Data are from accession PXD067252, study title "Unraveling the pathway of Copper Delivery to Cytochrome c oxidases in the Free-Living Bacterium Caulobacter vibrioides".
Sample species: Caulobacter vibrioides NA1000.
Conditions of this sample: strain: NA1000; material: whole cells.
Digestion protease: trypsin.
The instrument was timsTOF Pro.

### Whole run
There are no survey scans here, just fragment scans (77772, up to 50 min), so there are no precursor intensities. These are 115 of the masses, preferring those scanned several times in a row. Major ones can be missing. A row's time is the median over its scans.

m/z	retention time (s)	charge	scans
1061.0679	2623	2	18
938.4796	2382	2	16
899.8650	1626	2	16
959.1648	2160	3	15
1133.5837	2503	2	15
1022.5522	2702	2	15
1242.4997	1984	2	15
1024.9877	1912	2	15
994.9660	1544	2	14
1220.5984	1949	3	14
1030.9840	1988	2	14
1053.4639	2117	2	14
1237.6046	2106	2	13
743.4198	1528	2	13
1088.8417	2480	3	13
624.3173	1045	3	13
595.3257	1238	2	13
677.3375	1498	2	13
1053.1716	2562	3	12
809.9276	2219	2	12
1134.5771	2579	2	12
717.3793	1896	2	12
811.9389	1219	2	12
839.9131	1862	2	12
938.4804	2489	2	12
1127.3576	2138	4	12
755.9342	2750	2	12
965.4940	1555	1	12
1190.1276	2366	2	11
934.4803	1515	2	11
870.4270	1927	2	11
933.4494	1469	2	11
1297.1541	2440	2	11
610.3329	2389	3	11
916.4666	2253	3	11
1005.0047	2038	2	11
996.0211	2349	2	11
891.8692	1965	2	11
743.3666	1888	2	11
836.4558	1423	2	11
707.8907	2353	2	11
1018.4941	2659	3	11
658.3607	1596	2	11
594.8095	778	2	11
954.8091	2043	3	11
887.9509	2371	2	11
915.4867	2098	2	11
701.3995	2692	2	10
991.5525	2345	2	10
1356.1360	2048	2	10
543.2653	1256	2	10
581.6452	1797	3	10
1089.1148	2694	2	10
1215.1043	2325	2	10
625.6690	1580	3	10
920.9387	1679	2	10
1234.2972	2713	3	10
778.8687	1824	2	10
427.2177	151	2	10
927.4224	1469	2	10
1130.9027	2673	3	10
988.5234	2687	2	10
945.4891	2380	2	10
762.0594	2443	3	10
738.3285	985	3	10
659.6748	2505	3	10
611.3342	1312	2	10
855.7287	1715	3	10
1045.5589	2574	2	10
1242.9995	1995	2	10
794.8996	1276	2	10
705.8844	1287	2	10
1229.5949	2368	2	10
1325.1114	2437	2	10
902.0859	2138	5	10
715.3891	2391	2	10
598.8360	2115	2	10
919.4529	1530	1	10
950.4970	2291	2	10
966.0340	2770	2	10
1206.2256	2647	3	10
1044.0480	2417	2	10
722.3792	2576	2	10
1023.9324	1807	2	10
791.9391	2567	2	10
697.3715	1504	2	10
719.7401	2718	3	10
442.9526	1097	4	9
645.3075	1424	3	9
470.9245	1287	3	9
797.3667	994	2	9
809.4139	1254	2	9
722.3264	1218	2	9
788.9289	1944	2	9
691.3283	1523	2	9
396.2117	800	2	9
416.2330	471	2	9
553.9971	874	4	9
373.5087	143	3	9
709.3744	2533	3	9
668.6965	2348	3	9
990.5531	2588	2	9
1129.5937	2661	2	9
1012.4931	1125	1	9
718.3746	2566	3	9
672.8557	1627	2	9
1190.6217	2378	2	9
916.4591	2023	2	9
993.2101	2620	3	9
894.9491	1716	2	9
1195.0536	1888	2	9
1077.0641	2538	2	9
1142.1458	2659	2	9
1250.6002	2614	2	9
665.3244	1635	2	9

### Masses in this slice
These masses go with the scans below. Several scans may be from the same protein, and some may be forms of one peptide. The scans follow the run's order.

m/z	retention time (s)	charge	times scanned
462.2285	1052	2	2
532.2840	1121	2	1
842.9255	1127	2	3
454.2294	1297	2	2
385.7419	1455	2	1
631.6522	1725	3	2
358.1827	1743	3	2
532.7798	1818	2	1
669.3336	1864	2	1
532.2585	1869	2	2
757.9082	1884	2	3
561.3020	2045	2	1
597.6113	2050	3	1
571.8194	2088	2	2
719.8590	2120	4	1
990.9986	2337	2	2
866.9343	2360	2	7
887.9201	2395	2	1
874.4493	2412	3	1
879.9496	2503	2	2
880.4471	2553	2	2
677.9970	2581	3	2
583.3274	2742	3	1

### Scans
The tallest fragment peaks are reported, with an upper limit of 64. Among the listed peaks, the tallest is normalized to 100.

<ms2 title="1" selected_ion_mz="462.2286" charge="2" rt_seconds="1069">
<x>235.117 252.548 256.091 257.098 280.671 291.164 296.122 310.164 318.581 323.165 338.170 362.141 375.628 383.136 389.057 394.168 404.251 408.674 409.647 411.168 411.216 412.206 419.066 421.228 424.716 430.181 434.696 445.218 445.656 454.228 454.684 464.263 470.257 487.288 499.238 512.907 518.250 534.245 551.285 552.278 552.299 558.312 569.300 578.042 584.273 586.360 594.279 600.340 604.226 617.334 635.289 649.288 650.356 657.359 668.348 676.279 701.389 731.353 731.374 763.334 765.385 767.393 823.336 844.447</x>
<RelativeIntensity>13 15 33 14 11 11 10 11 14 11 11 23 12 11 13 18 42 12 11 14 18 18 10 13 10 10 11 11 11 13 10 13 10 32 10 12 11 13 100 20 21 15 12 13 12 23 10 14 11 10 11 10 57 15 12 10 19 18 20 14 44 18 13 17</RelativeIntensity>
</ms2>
Assignment: GTDVM(+15.99)LSGK (99%)
Peak assignments: b3-H2O 256.091 | y3 291.164 | internal DVM(+15.99) 362.141 | y4 404.251 | y8-H2O(2+) 424.716 | y5-CH4SO 487.288 | y5 551.285 | y6-CH4SO 586.360 | y6 650.356 | y7-CH4SO 701.389 | y7 765.385

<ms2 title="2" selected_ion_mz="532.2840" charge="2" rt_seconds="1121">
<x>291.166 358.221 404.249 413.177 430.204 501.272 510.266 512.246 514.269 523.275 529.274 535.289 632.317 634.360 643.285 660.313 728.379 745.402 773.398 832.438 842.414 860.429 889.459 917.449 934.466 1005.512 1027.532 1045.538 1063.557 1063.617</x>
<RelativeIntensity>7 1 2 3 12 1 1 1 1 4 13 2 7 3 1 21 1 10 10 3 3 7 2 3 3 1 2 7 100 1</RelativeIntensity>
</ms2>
Assignment: RGTDVMLSGK (99%)
Peak assignments: y3 291.166 | y4 404.249 | b4-NH3 413.177 | b4 430.204 | b5-NH3 512.246 | precursor-H2O(2+) 523.275 | b5 529.274 | y5 535.289 | a6 632.317 | y6 634.360 | b6-NH3 643.285 | b6 660.313 | a7 745.402 | b7 773.398 | a8 832.438 | b8-H2O 842.414 | b8 860.429 | a9 889.459 | b9 917.449 | precursor 1063.557

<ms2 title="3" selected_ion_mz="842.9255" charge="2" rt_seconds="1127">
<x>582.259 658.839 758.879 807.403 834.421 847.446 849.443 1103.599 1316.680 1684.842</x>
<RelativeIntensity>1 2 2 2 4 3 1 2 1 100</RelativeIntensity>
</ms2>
Assignment: APNSPDQKPAFAGQTR (90%)
Peak assignments: b6 582.259 | y14(2+) 758.879 | y15(2+) 807.403 | precursor-NH3(2+) 834.421 | y8 847.446 | y10 1103.599 | precursor 1684.842

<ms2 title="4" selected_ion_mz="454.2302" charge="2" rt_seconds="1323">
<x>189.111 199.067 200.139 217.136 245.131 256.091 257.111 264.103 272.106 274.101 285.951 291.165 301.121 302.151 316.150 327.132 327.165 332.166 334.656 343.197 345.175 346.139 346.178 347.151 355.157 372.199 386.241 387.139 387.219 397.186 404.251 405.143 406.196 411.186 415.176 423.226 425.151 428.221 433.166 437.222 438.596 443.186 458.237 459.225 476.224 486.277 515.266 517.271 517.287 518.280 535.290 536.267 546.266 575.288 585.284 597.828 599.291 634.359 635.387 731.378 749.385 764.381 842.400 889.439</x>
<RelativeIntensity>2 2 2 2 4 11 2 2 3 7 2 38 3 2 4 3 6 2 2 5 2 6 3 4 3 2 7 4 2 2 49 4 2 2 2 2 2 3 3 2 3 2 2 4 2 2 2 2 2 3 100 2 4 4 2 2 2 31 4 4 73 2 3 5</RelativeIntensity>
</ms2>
Compared with scan 1, this peptide measures about 16.00 Da lighter. The peaks in common include that scan's y3 and y4. Moved by the same mass: that scan's y5 to 535.290, y6 to 634.359, y7 to 749.385.
Assignment: GTDVMLSGK (99%)
Peak assignments: internal ML-CO 217.136 | internal ML 245.131 | b3-H2O 256.091 | b3 274.101 | y3 291.165 | internal TDV 316.150 | internal MLS 332.166 | b4-H2O 355.157 | y4-H2O 386.241 | y4-NH3 387.219 | y4 404.251 | internal DVML 459.225 | y5-H2O 517.287 | y5 535.290 | b6-H2O 599.291 | y6 634.359 | y7-H2O 731.378 | y7 749.385

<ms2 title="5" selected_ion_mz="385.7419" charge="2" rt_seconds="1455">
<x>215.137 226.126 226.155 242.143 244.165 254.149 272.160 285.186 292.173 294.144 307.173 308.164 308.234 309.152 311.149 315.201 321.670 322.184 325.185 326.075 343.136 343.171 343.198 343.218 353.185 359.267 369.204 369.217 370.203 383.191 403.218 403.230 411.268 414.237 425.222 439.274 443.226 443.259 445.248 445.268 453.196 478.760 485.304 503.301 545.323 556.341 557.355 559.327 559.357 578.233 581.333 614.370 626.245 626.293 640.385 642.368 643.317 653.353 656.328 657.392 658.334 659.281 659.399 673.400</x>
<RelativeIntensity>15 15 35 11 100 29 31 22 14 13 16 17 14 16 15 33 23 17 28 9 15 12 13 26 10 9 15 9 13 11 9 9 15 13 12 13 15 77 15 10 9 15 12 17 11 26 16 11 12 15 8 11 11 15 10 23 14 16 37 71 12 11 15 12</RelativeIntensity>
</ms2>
Assignment: LTLGAAPK (99%)
Peak assignments: b2 215.137 | y2-H2O 226.155 | y2 244.165 | internal TLG-H2O 254.149 | internal TLG 272.160 | y3 315.201 | internal TLGA 343.198 | y4-NH3 369.217 | y5 443.259 | y6 556.341 | y7 657.392

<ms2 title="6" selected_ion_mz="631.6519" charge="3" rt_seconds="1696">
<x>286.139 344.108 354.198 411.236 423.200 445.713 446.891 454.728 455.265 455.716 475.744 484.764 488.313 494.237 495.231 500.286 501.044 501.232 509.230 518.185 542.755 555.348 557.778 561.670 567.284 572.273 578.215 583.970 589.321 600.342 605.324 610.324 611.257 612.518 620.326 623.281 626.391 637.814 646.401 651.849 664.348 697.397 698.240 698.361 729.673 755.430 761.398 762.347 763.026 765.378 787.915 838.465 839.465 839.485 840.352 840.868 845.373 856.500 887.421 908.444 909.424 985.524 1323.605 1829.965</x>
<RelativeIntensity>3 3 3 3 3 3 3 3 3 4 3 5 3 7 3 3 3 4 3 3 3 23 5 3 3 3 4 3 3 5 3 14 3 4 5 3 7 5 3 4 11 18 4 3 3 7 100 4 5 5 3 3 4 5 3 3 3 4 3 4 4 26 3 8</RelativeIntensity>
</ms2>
Assignment: KEIAIAETEM(+15.99)PGLM(+15.99)ATR (90%)
Peak assignments: b3-NH3 354.198 | y8-H2O(2+) 445.713 | y8(2+) 454.728 | y4 494.237 | b5 555.348 | b10-H2O(2+) 557.778 | y5-H2O 589.321 | precursor-CH4SO(3+) 610.324 | b6 626.391 | y6 664.348 | y7-CH4SO 697.397 | b7 755.430 | y7 761.398 | b14-NH3(2+) 765.378 | b8-H2O 838.465 | b8-NH3 839.465 | y8 908.444 | b9 985.524

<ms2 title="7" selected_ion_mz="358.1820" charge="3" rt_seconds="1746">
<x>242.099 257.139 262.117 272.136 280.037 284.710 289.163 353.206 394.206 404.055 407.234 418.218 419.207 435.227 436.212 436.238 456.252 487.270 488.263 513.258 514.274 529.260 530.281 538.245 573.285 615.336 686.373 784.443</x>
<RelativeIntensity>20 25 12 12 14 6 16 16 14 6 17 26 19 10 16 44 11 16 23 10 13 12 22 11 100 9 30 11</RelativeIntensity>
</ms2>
Assignment: MASPLHFGGR (90%)
Peak assignments: a3 262.117 | y3-NH3 272.136 | y3 289.163 | y4-H2O 418.218 | y4-NH3 419.207 | y4 436.238 | y5 573.285 | y6 686.373

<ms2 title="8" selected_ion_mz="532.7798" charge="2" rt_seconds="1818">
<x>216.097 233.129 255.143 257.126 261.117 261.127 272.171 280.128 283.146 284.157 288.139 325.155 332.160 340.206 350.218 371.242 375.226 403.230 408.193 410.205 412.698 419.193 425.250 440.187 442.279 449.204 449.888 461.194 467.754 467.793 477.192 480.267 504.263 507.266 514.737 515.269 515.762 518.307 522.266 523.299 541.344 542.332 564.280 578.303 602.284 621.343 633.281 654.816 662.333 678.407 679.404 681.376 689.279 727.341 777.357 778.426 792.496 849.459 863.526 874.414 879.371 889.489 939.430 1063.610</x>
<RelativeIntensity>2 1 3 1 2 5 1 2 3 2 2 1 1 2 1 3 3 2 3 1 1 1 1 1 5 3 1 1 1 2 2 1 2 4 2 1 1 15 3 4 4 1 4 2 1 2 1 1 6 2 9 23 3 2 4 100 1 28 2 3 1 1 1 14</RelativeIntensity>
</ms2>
Assignment: SQAPYFVPR (99%)
Peak assignments: b2 216.097 | y2-NH3 255.143 | y2 272.171 | internal APY 332.160 | y3 371.242 | internal PYF 408.193 | internal YFV 410.205 | y4 518.307 | y5 681.376 | y6 778.426 | y7 849.459
Probably co-isolated: EAALHVPGIR (2+, m/z 531.81): y4 442.279 | b5 522.266 | y5 541.344 | y6 678.407

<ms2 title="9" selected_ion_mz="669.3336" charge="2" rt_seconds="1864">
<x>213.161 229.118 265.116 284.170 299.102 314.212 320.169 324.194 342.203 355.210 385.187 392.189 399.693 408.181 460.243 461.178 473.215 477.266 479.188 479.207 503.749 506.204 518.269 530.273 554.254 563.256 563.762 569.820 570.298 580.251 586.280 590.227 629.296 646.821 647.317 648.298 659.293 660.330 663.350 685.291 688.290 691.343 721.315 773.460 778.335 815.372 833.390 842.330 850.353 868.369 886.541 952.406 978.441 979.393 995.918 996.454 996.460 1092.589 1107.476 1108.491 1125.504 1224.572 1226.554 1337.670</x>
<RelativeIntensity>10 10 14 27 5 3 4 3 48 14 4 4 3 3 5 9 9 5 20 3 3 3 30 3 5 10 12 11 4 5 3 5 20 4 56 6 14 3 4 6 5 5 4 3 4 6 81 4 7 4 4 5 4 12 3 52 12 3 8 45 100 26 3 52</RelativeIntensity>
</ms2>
Assignment: LVEYWEYAHK (99%)
Peak assignments: b2 213.161 | internal VE 229.118 | y2 284.170 | b3-H2O 324.194 | b3 342.203 | y3 355.210 | y4 518.269 | y8-H2O(2+) 554.254 | y8(2+) 563.256 | y8(2+) M+1 563.762 | y5 647.317 | precursor-H2O(2+) 660.330 | a5 663.350 | b5 691.343 | y6 833.390 | y7-H2O 978.441 | y7 996.460 | y8 1125.504 | y9 1224.572

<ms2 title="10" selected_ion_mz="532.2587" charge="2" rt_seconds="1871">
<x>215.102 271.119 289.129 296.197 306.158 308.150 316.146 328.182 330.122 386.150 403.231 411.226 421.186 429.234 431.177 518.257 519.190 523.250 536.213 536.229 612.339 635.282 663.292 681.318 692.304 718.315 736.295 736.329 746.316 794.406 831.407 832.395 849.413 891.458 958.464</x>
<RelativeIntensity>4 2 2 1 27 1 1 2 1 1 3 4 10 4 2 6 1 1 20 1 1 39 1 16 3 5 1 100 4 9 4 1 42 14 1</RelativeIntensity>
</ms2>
Assignment: DVITVDDMR (99%)
Peak assignments: b2 215.102 | y2 306.158 | b4-H2O 411.226 | y3 421.186 | b4 429.234 | internal TVDD 431.177 | y4-NH3 519.190 | precursor-H2O(2+) 523.250 | y4 536.213 | y5 635.282 | y6-H2O 718.315 | y6 736.329 | y7-H2O 831.407 | y7 849.413

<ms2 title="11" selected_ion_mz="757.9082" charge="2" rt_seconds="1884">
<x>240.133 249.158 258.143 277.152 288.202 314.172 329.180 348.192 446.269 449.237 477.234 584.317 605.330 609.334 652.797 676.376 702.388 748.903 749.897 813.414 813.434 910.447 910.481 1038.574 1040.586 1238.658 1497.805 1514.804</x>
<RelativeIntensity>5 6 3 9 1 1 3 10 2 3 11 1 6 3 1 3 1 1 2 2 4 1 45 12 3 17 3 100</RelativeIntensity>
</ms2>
Assignment: YLAEKPGFYSAIR (99%)
Peak assignments: internal EK-H2O 240.133 | a2 249.158 | internal EK 258.143 | b2 277.152 | y2 288.202 | internal LAE 314.172 | internal AEK 329.180 | b3 348.192 | y4 446.269 | a4 449.237 | b4 477.234 | y10(2+) 584.317 | b5 605.330 | y5 609.334 | y12(2+) 676.376 | b6 702.388 | precursor-H2O(2+) 748.903 | y7 813.434 | y8 910.481 | y9 1038.574 | y11 1238.658 | precursor 1514.804

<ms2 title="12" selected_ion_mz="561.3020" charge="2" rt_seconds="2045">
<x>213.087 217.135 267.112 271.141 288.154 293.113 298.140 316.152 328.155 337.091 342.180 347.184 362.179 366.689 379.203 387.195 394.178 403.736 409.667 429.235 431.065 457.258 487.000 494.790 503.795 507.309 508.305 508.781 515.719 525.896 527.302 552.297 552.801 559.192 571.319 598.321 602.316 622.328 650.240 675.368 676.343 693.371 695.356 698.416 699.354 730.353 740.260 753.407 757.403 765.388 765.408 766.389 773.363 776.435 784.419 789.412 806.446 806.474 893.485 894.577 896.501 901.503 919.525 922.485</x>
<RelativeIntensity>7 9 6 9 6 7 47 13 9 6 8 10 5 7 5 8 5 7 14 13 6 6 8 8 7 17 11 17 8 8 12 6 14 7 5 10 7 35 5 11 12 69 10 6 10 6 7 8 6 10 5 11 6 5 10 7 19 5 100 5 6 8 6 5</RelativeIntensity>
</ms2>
Assignment: DISLADFGRK (99%)
Peak assignments: a3 288.154 | b3-H2O 298.140 | b3 316.152 | y6(2+) 347.184 | y7(2+) 403.736 | b4 429.235 | y9-H2O(2+) 494.790 | y9(2+) 503.795 | y4 507.309 | precursor-H2O(2+) 552.297 | y5 622.328 | y6-H2O 675.368 | y6-NH3 676.343 | y6 693.371 | y7-NH3 789.412 | y7 806.446 | y8 893.485

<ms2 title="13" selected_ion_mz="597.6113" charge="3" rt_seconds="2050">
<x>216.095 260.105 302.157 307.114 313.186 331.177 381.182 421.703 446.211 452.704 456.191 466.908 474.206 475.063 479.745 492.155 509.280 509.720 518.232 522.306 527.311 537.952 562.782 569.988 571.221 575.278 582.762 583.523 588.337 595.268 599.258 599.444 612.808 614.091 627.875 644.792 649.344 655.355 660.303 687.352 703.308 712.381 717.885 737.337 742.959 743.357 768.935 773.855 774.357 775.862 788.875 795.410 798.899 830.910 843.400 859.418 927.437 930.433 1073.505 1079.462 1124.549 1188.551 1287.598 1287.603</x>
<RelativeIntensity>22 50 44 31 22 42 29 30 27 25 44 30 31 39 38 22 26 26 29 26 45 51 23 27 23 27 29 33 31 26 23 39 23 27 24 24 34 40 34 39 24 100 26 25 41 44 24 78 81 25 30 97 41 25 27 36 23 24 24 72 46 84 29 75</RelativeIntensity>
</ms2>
Assignment: MIGAMVDDVM(+15.99)GETLHR (99%)
Peak assignments: b3 302.157 | y7-NH3(2+) 421.703 | y8(2+) 479.745 | y4-NH3 509.280 | y5 655.355 | y6 712.381 | y14(2+) 773.855 | y14(2+) M+1 774.357 | y7-CH4SO 795.410 | y7 859.418 | y9 1073.505 | b10 1079.462 | y10 1188.551 | y11 1287.598

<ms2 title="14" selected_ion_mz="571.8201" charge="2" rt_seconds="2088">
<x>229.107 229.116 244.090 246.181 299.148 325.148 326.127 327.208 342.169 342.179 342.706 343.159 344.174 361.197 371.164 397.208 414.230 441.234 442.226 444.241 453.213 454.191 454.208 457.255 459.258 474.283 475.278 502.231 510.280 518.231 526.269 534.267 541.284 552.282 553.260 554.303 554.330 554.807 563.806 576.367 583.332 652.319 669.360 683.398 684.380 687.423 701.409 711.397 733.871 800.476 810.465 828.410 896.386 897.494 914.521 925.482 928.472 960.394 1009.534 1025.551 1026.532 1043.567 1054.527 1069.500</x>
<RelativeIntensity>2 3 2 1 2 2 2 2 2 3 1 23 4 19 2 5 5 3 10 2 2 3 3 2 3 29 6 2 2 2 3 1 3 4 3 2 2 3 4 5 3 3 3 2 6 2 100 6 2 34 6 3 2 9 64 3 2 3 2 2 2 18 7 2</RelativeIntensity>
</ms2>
Assignment: VENVQVIWR (99%)
Peak assignments: b2 229.116 | internal EN 244.090 | b3-H2O 325.148 | internal NVQ 342.179 | b3 343.159 | y2-NH3 344.174 | y2 361.197 | b4 442.226 | y3-NH3 457.255 | y3 474.283 | b5-H2O 552.282 | b5-NH3 553.260 | b6-NH3 652.319 | b6 669.360 | y5-NH3 684.380 | y5 701.409 | y6 800.476 | y7-NH3 897.494 | y7 914.521 | y8-H2O 1025.551 | y8-NH3 1026.532 | y8 1043.567

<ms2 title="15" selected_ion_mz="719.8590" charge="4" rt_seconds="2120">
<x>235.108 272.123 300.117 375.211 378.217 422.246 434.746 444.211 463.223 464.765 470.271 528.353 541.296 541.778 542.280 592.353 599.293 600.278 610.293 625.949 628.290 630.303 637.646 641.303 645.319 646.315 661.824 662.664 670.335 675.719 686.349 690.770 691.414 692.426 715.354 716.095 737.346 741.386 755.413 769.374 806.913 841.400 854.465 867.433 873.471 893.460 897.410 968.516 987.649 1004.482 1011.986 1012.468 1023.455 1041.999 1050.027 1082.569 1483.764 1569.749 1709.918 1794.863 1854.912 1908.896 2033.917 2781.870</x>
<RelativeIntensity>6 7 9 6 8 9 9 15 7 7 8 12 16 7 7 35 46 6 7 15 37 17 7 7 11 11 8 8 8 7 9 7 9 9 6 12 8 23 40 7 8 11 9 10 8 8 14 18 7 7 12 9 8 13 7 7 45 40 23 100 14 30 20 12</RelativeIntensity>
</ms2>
Assignment: AEKDPSILNNPQNEEEEALYAVM(+15.99)KK (99%)
Peak assignments: internal YA 235.108 | y6(2+) 378.217 | y3 422.246 | y7(2+) 434.746 | b4 444.211 | y8(2+) 470.271 | y5-CH4SO 528.353 | b10(2+) 541.778 | b10(2+) M+1 542.280 | y5 592.353 | b6-H2O 610.293 | b6 628.290 | b12-H2O(2+) 645.319 | y6-CH4SO 691.414 | precursor-H2O(4+) 715.354 | b7 741.386 | y6 755.413 | b8 854.465 | b9 968.516 | y17(2+) 1011.986 | b10 1082.569 | y13 1569.749 | y15 1794.863 | y16 1908.896

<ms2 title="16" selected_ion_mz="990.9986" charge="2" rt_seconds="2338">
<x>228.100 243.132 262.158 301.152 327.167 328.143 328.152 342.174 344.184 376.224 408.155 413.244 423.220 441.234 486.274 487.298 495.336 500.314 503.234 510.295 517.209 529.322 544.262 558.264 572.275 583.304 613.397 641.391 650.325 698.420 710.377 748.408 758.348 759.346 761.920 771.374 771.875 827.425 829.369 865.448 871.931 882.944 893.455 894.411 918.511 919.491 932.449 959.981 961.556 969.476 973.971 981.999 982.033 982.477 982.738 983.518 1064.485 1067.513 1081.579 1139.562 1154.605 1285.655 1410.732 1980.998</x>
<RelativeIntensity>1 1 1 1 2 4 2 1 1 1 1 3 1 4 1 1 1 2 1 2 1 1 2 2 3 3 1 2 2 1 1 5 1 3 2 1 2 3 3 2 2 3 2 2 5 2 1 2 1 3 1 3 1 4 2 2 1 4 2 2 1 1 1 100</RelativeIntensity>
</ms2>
Assignment: TPEIMADAAYGIFNKPSR (99%)
Peak assignments: b3 328.152 | y3-NH3 342.174 | b4-H2O 423.220 | b4 441.234 | y4 487.298 | b5 572.275 | y6 748.408 | b7 758.348 | y15(2+) 827.425 | b8 829.369 | y16-H2O(2+) 882.944 | y8 918.511 | precursor-H2O(2+) 981.999 | precursor-NH3(2+) 982.477 | y9 1081.579

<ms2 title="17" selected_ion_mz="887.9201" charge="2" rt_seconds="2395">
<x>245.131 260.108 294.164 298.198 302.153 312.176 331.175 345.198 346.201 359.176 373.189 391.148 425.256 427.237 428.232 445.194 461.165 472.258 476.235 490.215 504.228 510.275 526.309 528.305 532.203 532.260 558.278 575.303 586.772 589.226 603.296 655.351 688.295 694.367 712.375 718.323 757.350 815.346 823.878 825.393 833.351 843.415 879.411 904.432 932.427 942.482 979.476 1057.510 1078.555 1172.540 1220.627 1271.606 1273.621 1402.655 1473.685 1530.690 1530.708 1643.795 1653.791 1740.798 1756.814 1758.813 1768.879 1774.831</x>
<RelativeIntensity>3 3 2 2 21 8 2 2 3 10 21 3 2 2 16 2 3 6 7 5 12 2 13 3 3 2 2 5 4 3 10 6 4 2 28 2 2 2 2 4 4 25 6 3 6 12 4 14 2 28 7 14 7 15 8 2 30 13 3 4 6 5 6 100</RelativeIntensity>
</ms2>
Against scan 13, the neutral mass is about 15.99 Da lighter. Shared peaks include that scan's b3, y5 and y6. Shifted by that mass: scan 13's y7 to 843.415, y9 to 1057.510, y10 to 1172.540, y11 to 1271.606.
Assignment: MIGAMVDDVMGETLHR (99%)
Peak assignments: b2 245.131 | internal GAM 260.108 | b3 302.153 | y2 312.176 | a4 345.198 | internal GAMV 359.176 | b4 373.189 | y3 425.256 | a5 476.235 | b5 504.228 | y4 526.309 | a6 575.303 | y10(2+) 586.772 | b6 603.296 | y5 655.351 | y6-H2O 694.367 | y6 712.375 | b7 718.323 | y14-NH3(2+) 757.350 | b8-H2O 815.346 | y7-H2O 825.393 | b8 833.351 | y7 843.415 | precursor-NH3(2+) 879.411 | a9 904.432 | b9 932.427 | y8 942.482 | y9 1057.510 | y10 1172.540 | y11 1271.606 | y12 1402.655 | y13 1473.685 | y14 1530.708 | y15 1643.795 | precursor 1774.831

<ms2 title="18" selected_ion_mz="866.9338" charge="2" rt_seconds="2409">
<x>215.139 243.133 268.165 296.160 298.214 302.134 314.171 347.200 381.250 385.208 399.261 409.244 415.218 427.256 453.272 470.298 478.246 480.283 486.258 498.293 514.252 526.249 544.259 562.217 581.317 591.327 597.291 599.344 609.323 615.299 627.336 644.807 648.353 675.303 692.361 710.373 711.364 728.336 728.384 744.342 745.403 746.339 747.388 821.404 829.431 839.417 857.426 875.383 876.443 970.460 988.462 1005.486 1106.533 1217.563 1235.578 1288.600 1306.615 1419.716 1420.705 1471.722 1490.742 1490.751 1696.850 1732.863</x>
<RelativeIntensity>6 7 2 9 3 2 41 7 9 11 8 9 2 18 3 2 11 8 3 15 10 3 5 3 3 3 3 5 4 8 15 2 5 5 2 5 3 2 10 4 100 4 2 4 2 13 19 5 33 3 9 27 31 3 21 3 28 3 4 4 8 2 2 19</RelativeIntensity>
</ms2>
Assignment: EIAIAETEMPGLMATR (99%)
Peak assignments: a2 215.139 | b2 243.133 | internal PGL 268.165 | b3-H2O 296.160 | internal IAI 298.214 | internal AET 302.134 | b3 314.171 | internal AIAE 385.208 | a4 399.261 | b4-H2O 409.244 | internal IAET 415.218 | b4 427.256 | a5 470.298 | y4 478.246 | b5-H2O 480.283 | b5 498.293 | y5 591.327 | a6 599.344 | b6-H2O 609.323 | b6 627.336 | y12-H2O(2+) 644.807 | y6 648.353 | b7-H2O 710.373 | b7 728.384 | y7 745.403 | a8 829.431 | b8-H2O 839.417 | b8 857.426 | y8 876.443 | b9-H2O 970.460 | b9 988.462 | y9 1005.486 | y10 1106.533 | y11-H2O 1217.563 | y11 1235.578 | y12-H2O 1288.600 | y12 1306.615 | y14 1490.742 | precursor 1732.863

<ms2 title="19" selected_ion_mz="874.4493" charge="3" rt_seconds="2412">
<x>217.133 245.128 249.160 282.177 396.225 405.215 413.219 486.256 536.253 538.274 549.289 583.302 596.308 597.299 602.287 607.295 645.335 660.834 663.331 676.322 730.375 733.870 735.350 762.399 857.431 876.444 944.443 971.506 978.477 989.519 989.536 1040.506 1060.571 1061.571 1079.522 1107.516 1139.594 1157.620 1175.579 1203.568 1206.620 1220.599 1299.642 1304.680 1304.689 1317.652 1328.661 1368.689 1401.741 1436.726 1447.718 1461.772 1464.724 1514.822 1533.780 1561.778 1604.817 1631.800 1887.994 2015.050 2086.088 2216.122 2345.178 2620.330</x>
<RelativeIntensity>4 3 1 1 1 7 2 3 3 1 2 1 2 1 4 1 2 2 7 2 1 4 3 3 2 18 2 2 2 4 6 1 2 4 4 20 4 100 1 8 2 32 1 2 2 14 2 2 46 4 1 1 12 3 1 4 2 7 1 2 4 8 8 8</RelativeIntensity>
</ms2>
Assignment: LYQMAQKDELPFPAINVNDSVTK (99%)
Peak assignments: internal PF-CO 217.133 | internal PF 245.128 | a2 249.160 | internal PAIN 396.225 | b3 405.215 | internal PFPA 413.219 | internal KDEL 486.256 | b4 536.253 | y5 549.289 | b10-NH3(2+) 602.287 | b5 607.295 | y6 663.331 | b6 735.350 | y7 762.399 | y8 876.444 | b8 978.477 | y9 989.519 | y10 1060.571 | a9 1079.522 | b9 1107.516 | y11 1157.620 | b10-NH3 1203.568 | b10 1220.599 | b11-H2O 1299.642 | y12 1304.689 | b11 1317.652 | y13 1401.741 | a12 1436.726 | b12 1464.724 | y14 1514.822 | a13 1533.780 | b13 1561.778 | y18 2015.050 | y19 2086.088 | y21 2345.178

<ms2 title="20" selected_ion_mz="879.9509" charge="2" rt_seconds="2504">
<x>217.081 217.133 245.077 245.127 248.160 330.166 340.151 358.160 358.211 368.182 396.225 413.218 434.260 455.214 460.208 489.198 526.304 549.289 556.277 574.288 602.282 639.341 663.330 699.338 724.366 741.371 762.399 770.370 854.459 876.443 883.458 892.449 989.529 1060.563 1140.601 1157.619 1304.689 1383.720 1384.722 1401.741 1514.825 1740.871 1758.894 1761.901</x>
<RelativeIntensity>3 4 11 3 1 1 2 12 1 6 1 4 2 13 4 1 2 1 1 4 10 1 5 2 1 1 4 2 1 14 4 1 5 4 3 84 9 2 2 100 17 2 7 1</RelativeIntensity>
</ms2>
Relative to scan 19, the neutral mass is about 862.44 Da lighter. Shared peaks include that scan's y7, y8, y9, y10, y11, y12, y13 and y14. Shifted by that mass: that scan's b9 to 245.077 (b2 here), b10 to 358.160 (b3 here), b11 to 455.214 (b4 here), b12 to 602.282 (b5 here), b13 to 699.338 (b6 here).
Assignment: DELPFPAINVNDSVTK (99%)
Peak assignments: a2 217.081 | internal PF-CO 217.133 | b2 245.077 | internal PF 245.127 | y2 248.160 | a3 330.166 | b3-H2O 340.151 | b3 358.160 | internal LPF 358.211 | internal PAIN 396.225 | internal PFPA 413.218 | y4 434.260 | b4 455.214 | internal PFPAI 526.304 | y5 549.289 | a5 574.288 | b5 602.282 | y6 663.330 | b6 699.338 | y7 762.399 | b7 770.370 | y8 876.443 | b8 883.458 | y9 989.529 | y10 1060.563 | y11-NH3 1140.601 | y11 1157.619 | y12 1304.689 | y13-H2O 1383.720 | y13-NH3 1384.722 | y13 1401.741 | y14 1514.825 | precursor 1758.894

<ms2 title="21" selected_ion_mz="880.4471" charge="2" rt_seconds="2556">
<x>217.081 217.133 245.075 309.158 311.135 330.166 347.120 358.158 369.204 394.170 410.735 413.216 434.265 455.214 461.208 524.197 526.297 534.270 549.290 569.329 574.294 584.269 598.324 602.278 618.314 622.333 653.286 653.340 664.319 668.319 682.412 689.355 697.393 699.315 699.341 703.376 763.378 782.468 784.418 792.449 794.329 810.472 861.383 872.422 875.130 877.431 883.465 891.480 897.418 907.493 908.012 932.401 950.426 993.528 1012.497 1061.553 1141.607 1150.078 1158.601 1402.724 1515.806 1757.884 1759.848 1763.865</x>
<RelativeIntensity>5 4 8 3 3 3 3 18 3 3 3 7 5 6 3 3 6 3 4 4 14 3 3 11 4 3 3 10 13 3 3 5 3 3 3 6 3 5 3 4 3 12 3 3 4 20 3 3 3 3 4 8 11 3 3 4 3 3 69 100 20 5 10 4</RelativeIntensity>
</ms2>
Against scan 20, this peptide measures about 0.99 Da heavier. Recurring here: scan 20's b2, b3, b4, b5, b6, b8, y4 and y5. Shifted by that mass: scan 20's y6 to 664.319, y7 to 763.378, y8 to 877.431, y10 to 1061.553, y11 to 1158.601.
Assignment: DELPFPAINVN(+0.98)DSVTK (99%)
Peak assignments: a2 217.081 | b2 245.075 | a3 330.166 | b3 358.158 | y4 434.265 | b4 455.214 | y5 549.290 | b5-H2O 584.269 | b5 602.278 | y12(2+) 653.340 | y6 664.319 | b6 699.341 | y7 763.378 | y8 877.431 | b8 883.465 | y10 1061.553 | y11 1158.601 | y13 1402.724 | y14 1515.806

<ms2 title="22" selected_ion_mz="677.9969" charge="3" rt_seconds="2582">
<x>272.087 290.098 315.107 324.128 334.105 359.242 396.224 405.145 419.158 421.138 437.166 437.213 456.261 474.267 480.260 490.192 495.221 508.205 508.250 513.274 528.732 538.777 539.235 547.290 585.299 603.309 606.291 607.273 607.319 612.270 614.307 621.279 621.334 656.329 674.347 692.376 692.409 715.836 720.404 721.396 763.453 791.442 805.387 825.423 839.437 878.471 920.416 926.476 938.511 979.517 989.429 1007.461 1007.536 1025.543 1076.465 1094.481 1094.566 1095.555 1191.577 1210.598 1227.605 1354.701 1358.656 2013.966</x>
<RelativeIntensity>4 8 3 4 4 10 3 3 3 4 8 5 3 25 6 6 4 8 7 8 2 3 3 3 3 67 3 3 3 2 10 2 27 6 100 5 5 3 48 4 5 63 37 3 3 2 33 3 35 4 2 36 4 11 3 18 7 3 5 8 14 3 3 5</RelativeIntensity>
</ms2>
Assignment: ALDHALVAFSSDMAEDLAR (99%)
Peak assignments: internal SSD-H2O 272.087 | internal SSD 290.098 | internal SDM 334.105 | y3 359.242 | b8(2+) 396.224 | internal SDMA 405.145 | internal SSDM 421.138 | internal FSSD 437.166 | b4 437.213 | y4-H2O 456.261 | y4 474.267 | a5 480.260 | y9-H2O(2+) 495.221 | b5 508.250 | b10(2+) 513.274 | y10-NH3(2+) 539.235 | y5-H2O 585.299 | y5 603.309 | y11-H2O(2+) 612.270 | b12(2+) 614.307 | y11(2+) 621.279 | b6 621.334 | y6-H2O 656.329 | y6 674.347 | a7 692.409 | b7 720.404 | b8 791.442 | y7 805.387 | y8 920.416 | b9 938.511 | y9-H2O 989.429 | y9 1007.461 | b10-H2O 1007.536 | b10 1025.543 | y10-H2O 1076.465 | y10 1094.481 | b11-H2O 1094.566 | b12 1227.605 | b13 1358.656

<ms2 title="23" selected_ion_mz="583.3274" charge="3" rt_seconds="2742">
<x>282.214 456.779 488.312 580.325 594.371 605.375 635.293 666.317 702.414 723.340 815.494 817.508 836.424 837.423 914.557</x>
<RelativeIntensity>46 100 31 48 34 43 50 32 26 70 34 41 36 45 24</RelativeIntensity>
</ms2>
Assignment: THEGAGLGLPIVDLLSR (90%)
Peak assignments: y8(2+) 456.779 | y4 488.312 | b7 666.317 | y6 702.414 | b8 723.340 | y7 815.494 | b9 836.424

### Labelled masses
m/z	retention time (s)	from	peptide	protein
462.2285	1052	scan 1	GTDVM(+15.99)LSGK	ahcY
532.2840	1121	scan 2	RGTDVMLSGK	ahcY
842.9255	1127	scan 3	APNSPDQKPAFAGQTR	Glucose / sorbosone dehydrogenase (A0A0H3C7S1)
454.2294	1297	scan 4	GTDVMLSGK	ahcY
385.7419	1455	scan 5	LTLGAAPK	Glucose / sorbosone dehydrogenase (A0A0H3C7S1)
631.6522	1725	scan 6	KEIAIAETEM(+15.99)PGLM(+15.99)ATR	ahcY
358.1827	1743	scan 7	MASPLHFGGR	Glucose / sorbosone dehydrogenase (A0A0H3C7S1)
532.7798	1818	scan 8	SQAPYFVPR	CCNA_02087
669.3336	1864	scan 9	LVEYWEYAHK	ahcY
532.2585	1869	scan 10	DVITVDDMR	ahcY
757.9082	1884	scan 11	YLAEKPGFYSAIR	ahcY
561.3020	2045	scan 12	DISLADFGRK	ahcY
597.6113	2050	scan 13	MIGAMVDDVM(+15.99)GETLHR	CCNA_02087
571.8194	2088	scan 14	VENVQVIWR	Glucose / sorbosone dehydrogenase (A0A0H3C7S1)
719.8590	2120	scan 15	AEKDPSILNNPQNEEEEALYAVM(+15.99)KK	ahcY
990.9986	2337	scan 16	TPEIMADAAYGIFNKPSR	Short chain dehydrogenase (A0A0H3C4I2)
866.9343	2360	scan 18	EIAIAETEMPGLMATR	ahcY
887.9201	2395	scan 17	MIGAMVDDVMGETLHR	CCNA_02087
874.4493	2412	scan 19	LYQMAQKDELPFPAINVNDSVTK	ahcY
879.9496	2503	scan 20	DELPFPAINVNDSVTK	ahcY
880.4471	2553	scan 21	DELPFPAINVN(+0.98)DSVTK	ahcY
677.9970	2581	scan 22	ALDHALVAFSSDMAEDLAR	CCNA_02087
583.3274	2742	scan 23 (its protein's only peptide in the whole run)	THEGAGLGLPIVDLLSR	histidine kinase (A0A0H3C8P1) (rests on one peptide)

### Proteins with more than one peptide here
- Scans 1, 2, 4, 6, 9, 10, 11, 12, 15, 18, 19, 20 and 21: 11 peptides of Adenosylhomocysteinase (ahcY, Q9ABH0). These scans cover residues 8-33, 104-113, 143-180, 197-219, 238-247 and 313-321 of its 463 residues.
- Scans 3, 5, 7 and 14: 4 peptides of Glucose / sorbosone dehydrogenase (CCNA_01575, A0A0H3C7S1). These scans cover residues 37-52, 157-173 and 178-187 of its 408 residues.
- Scans 8, 13, 17 and 22: 3 peptides of Deoxyguanosinetriphosphate triphosphohydrolase-like protein (CCNA_02087, B8GX62). These scans cover residues 2-10, 261-276 and 290-308 of its 394 residues.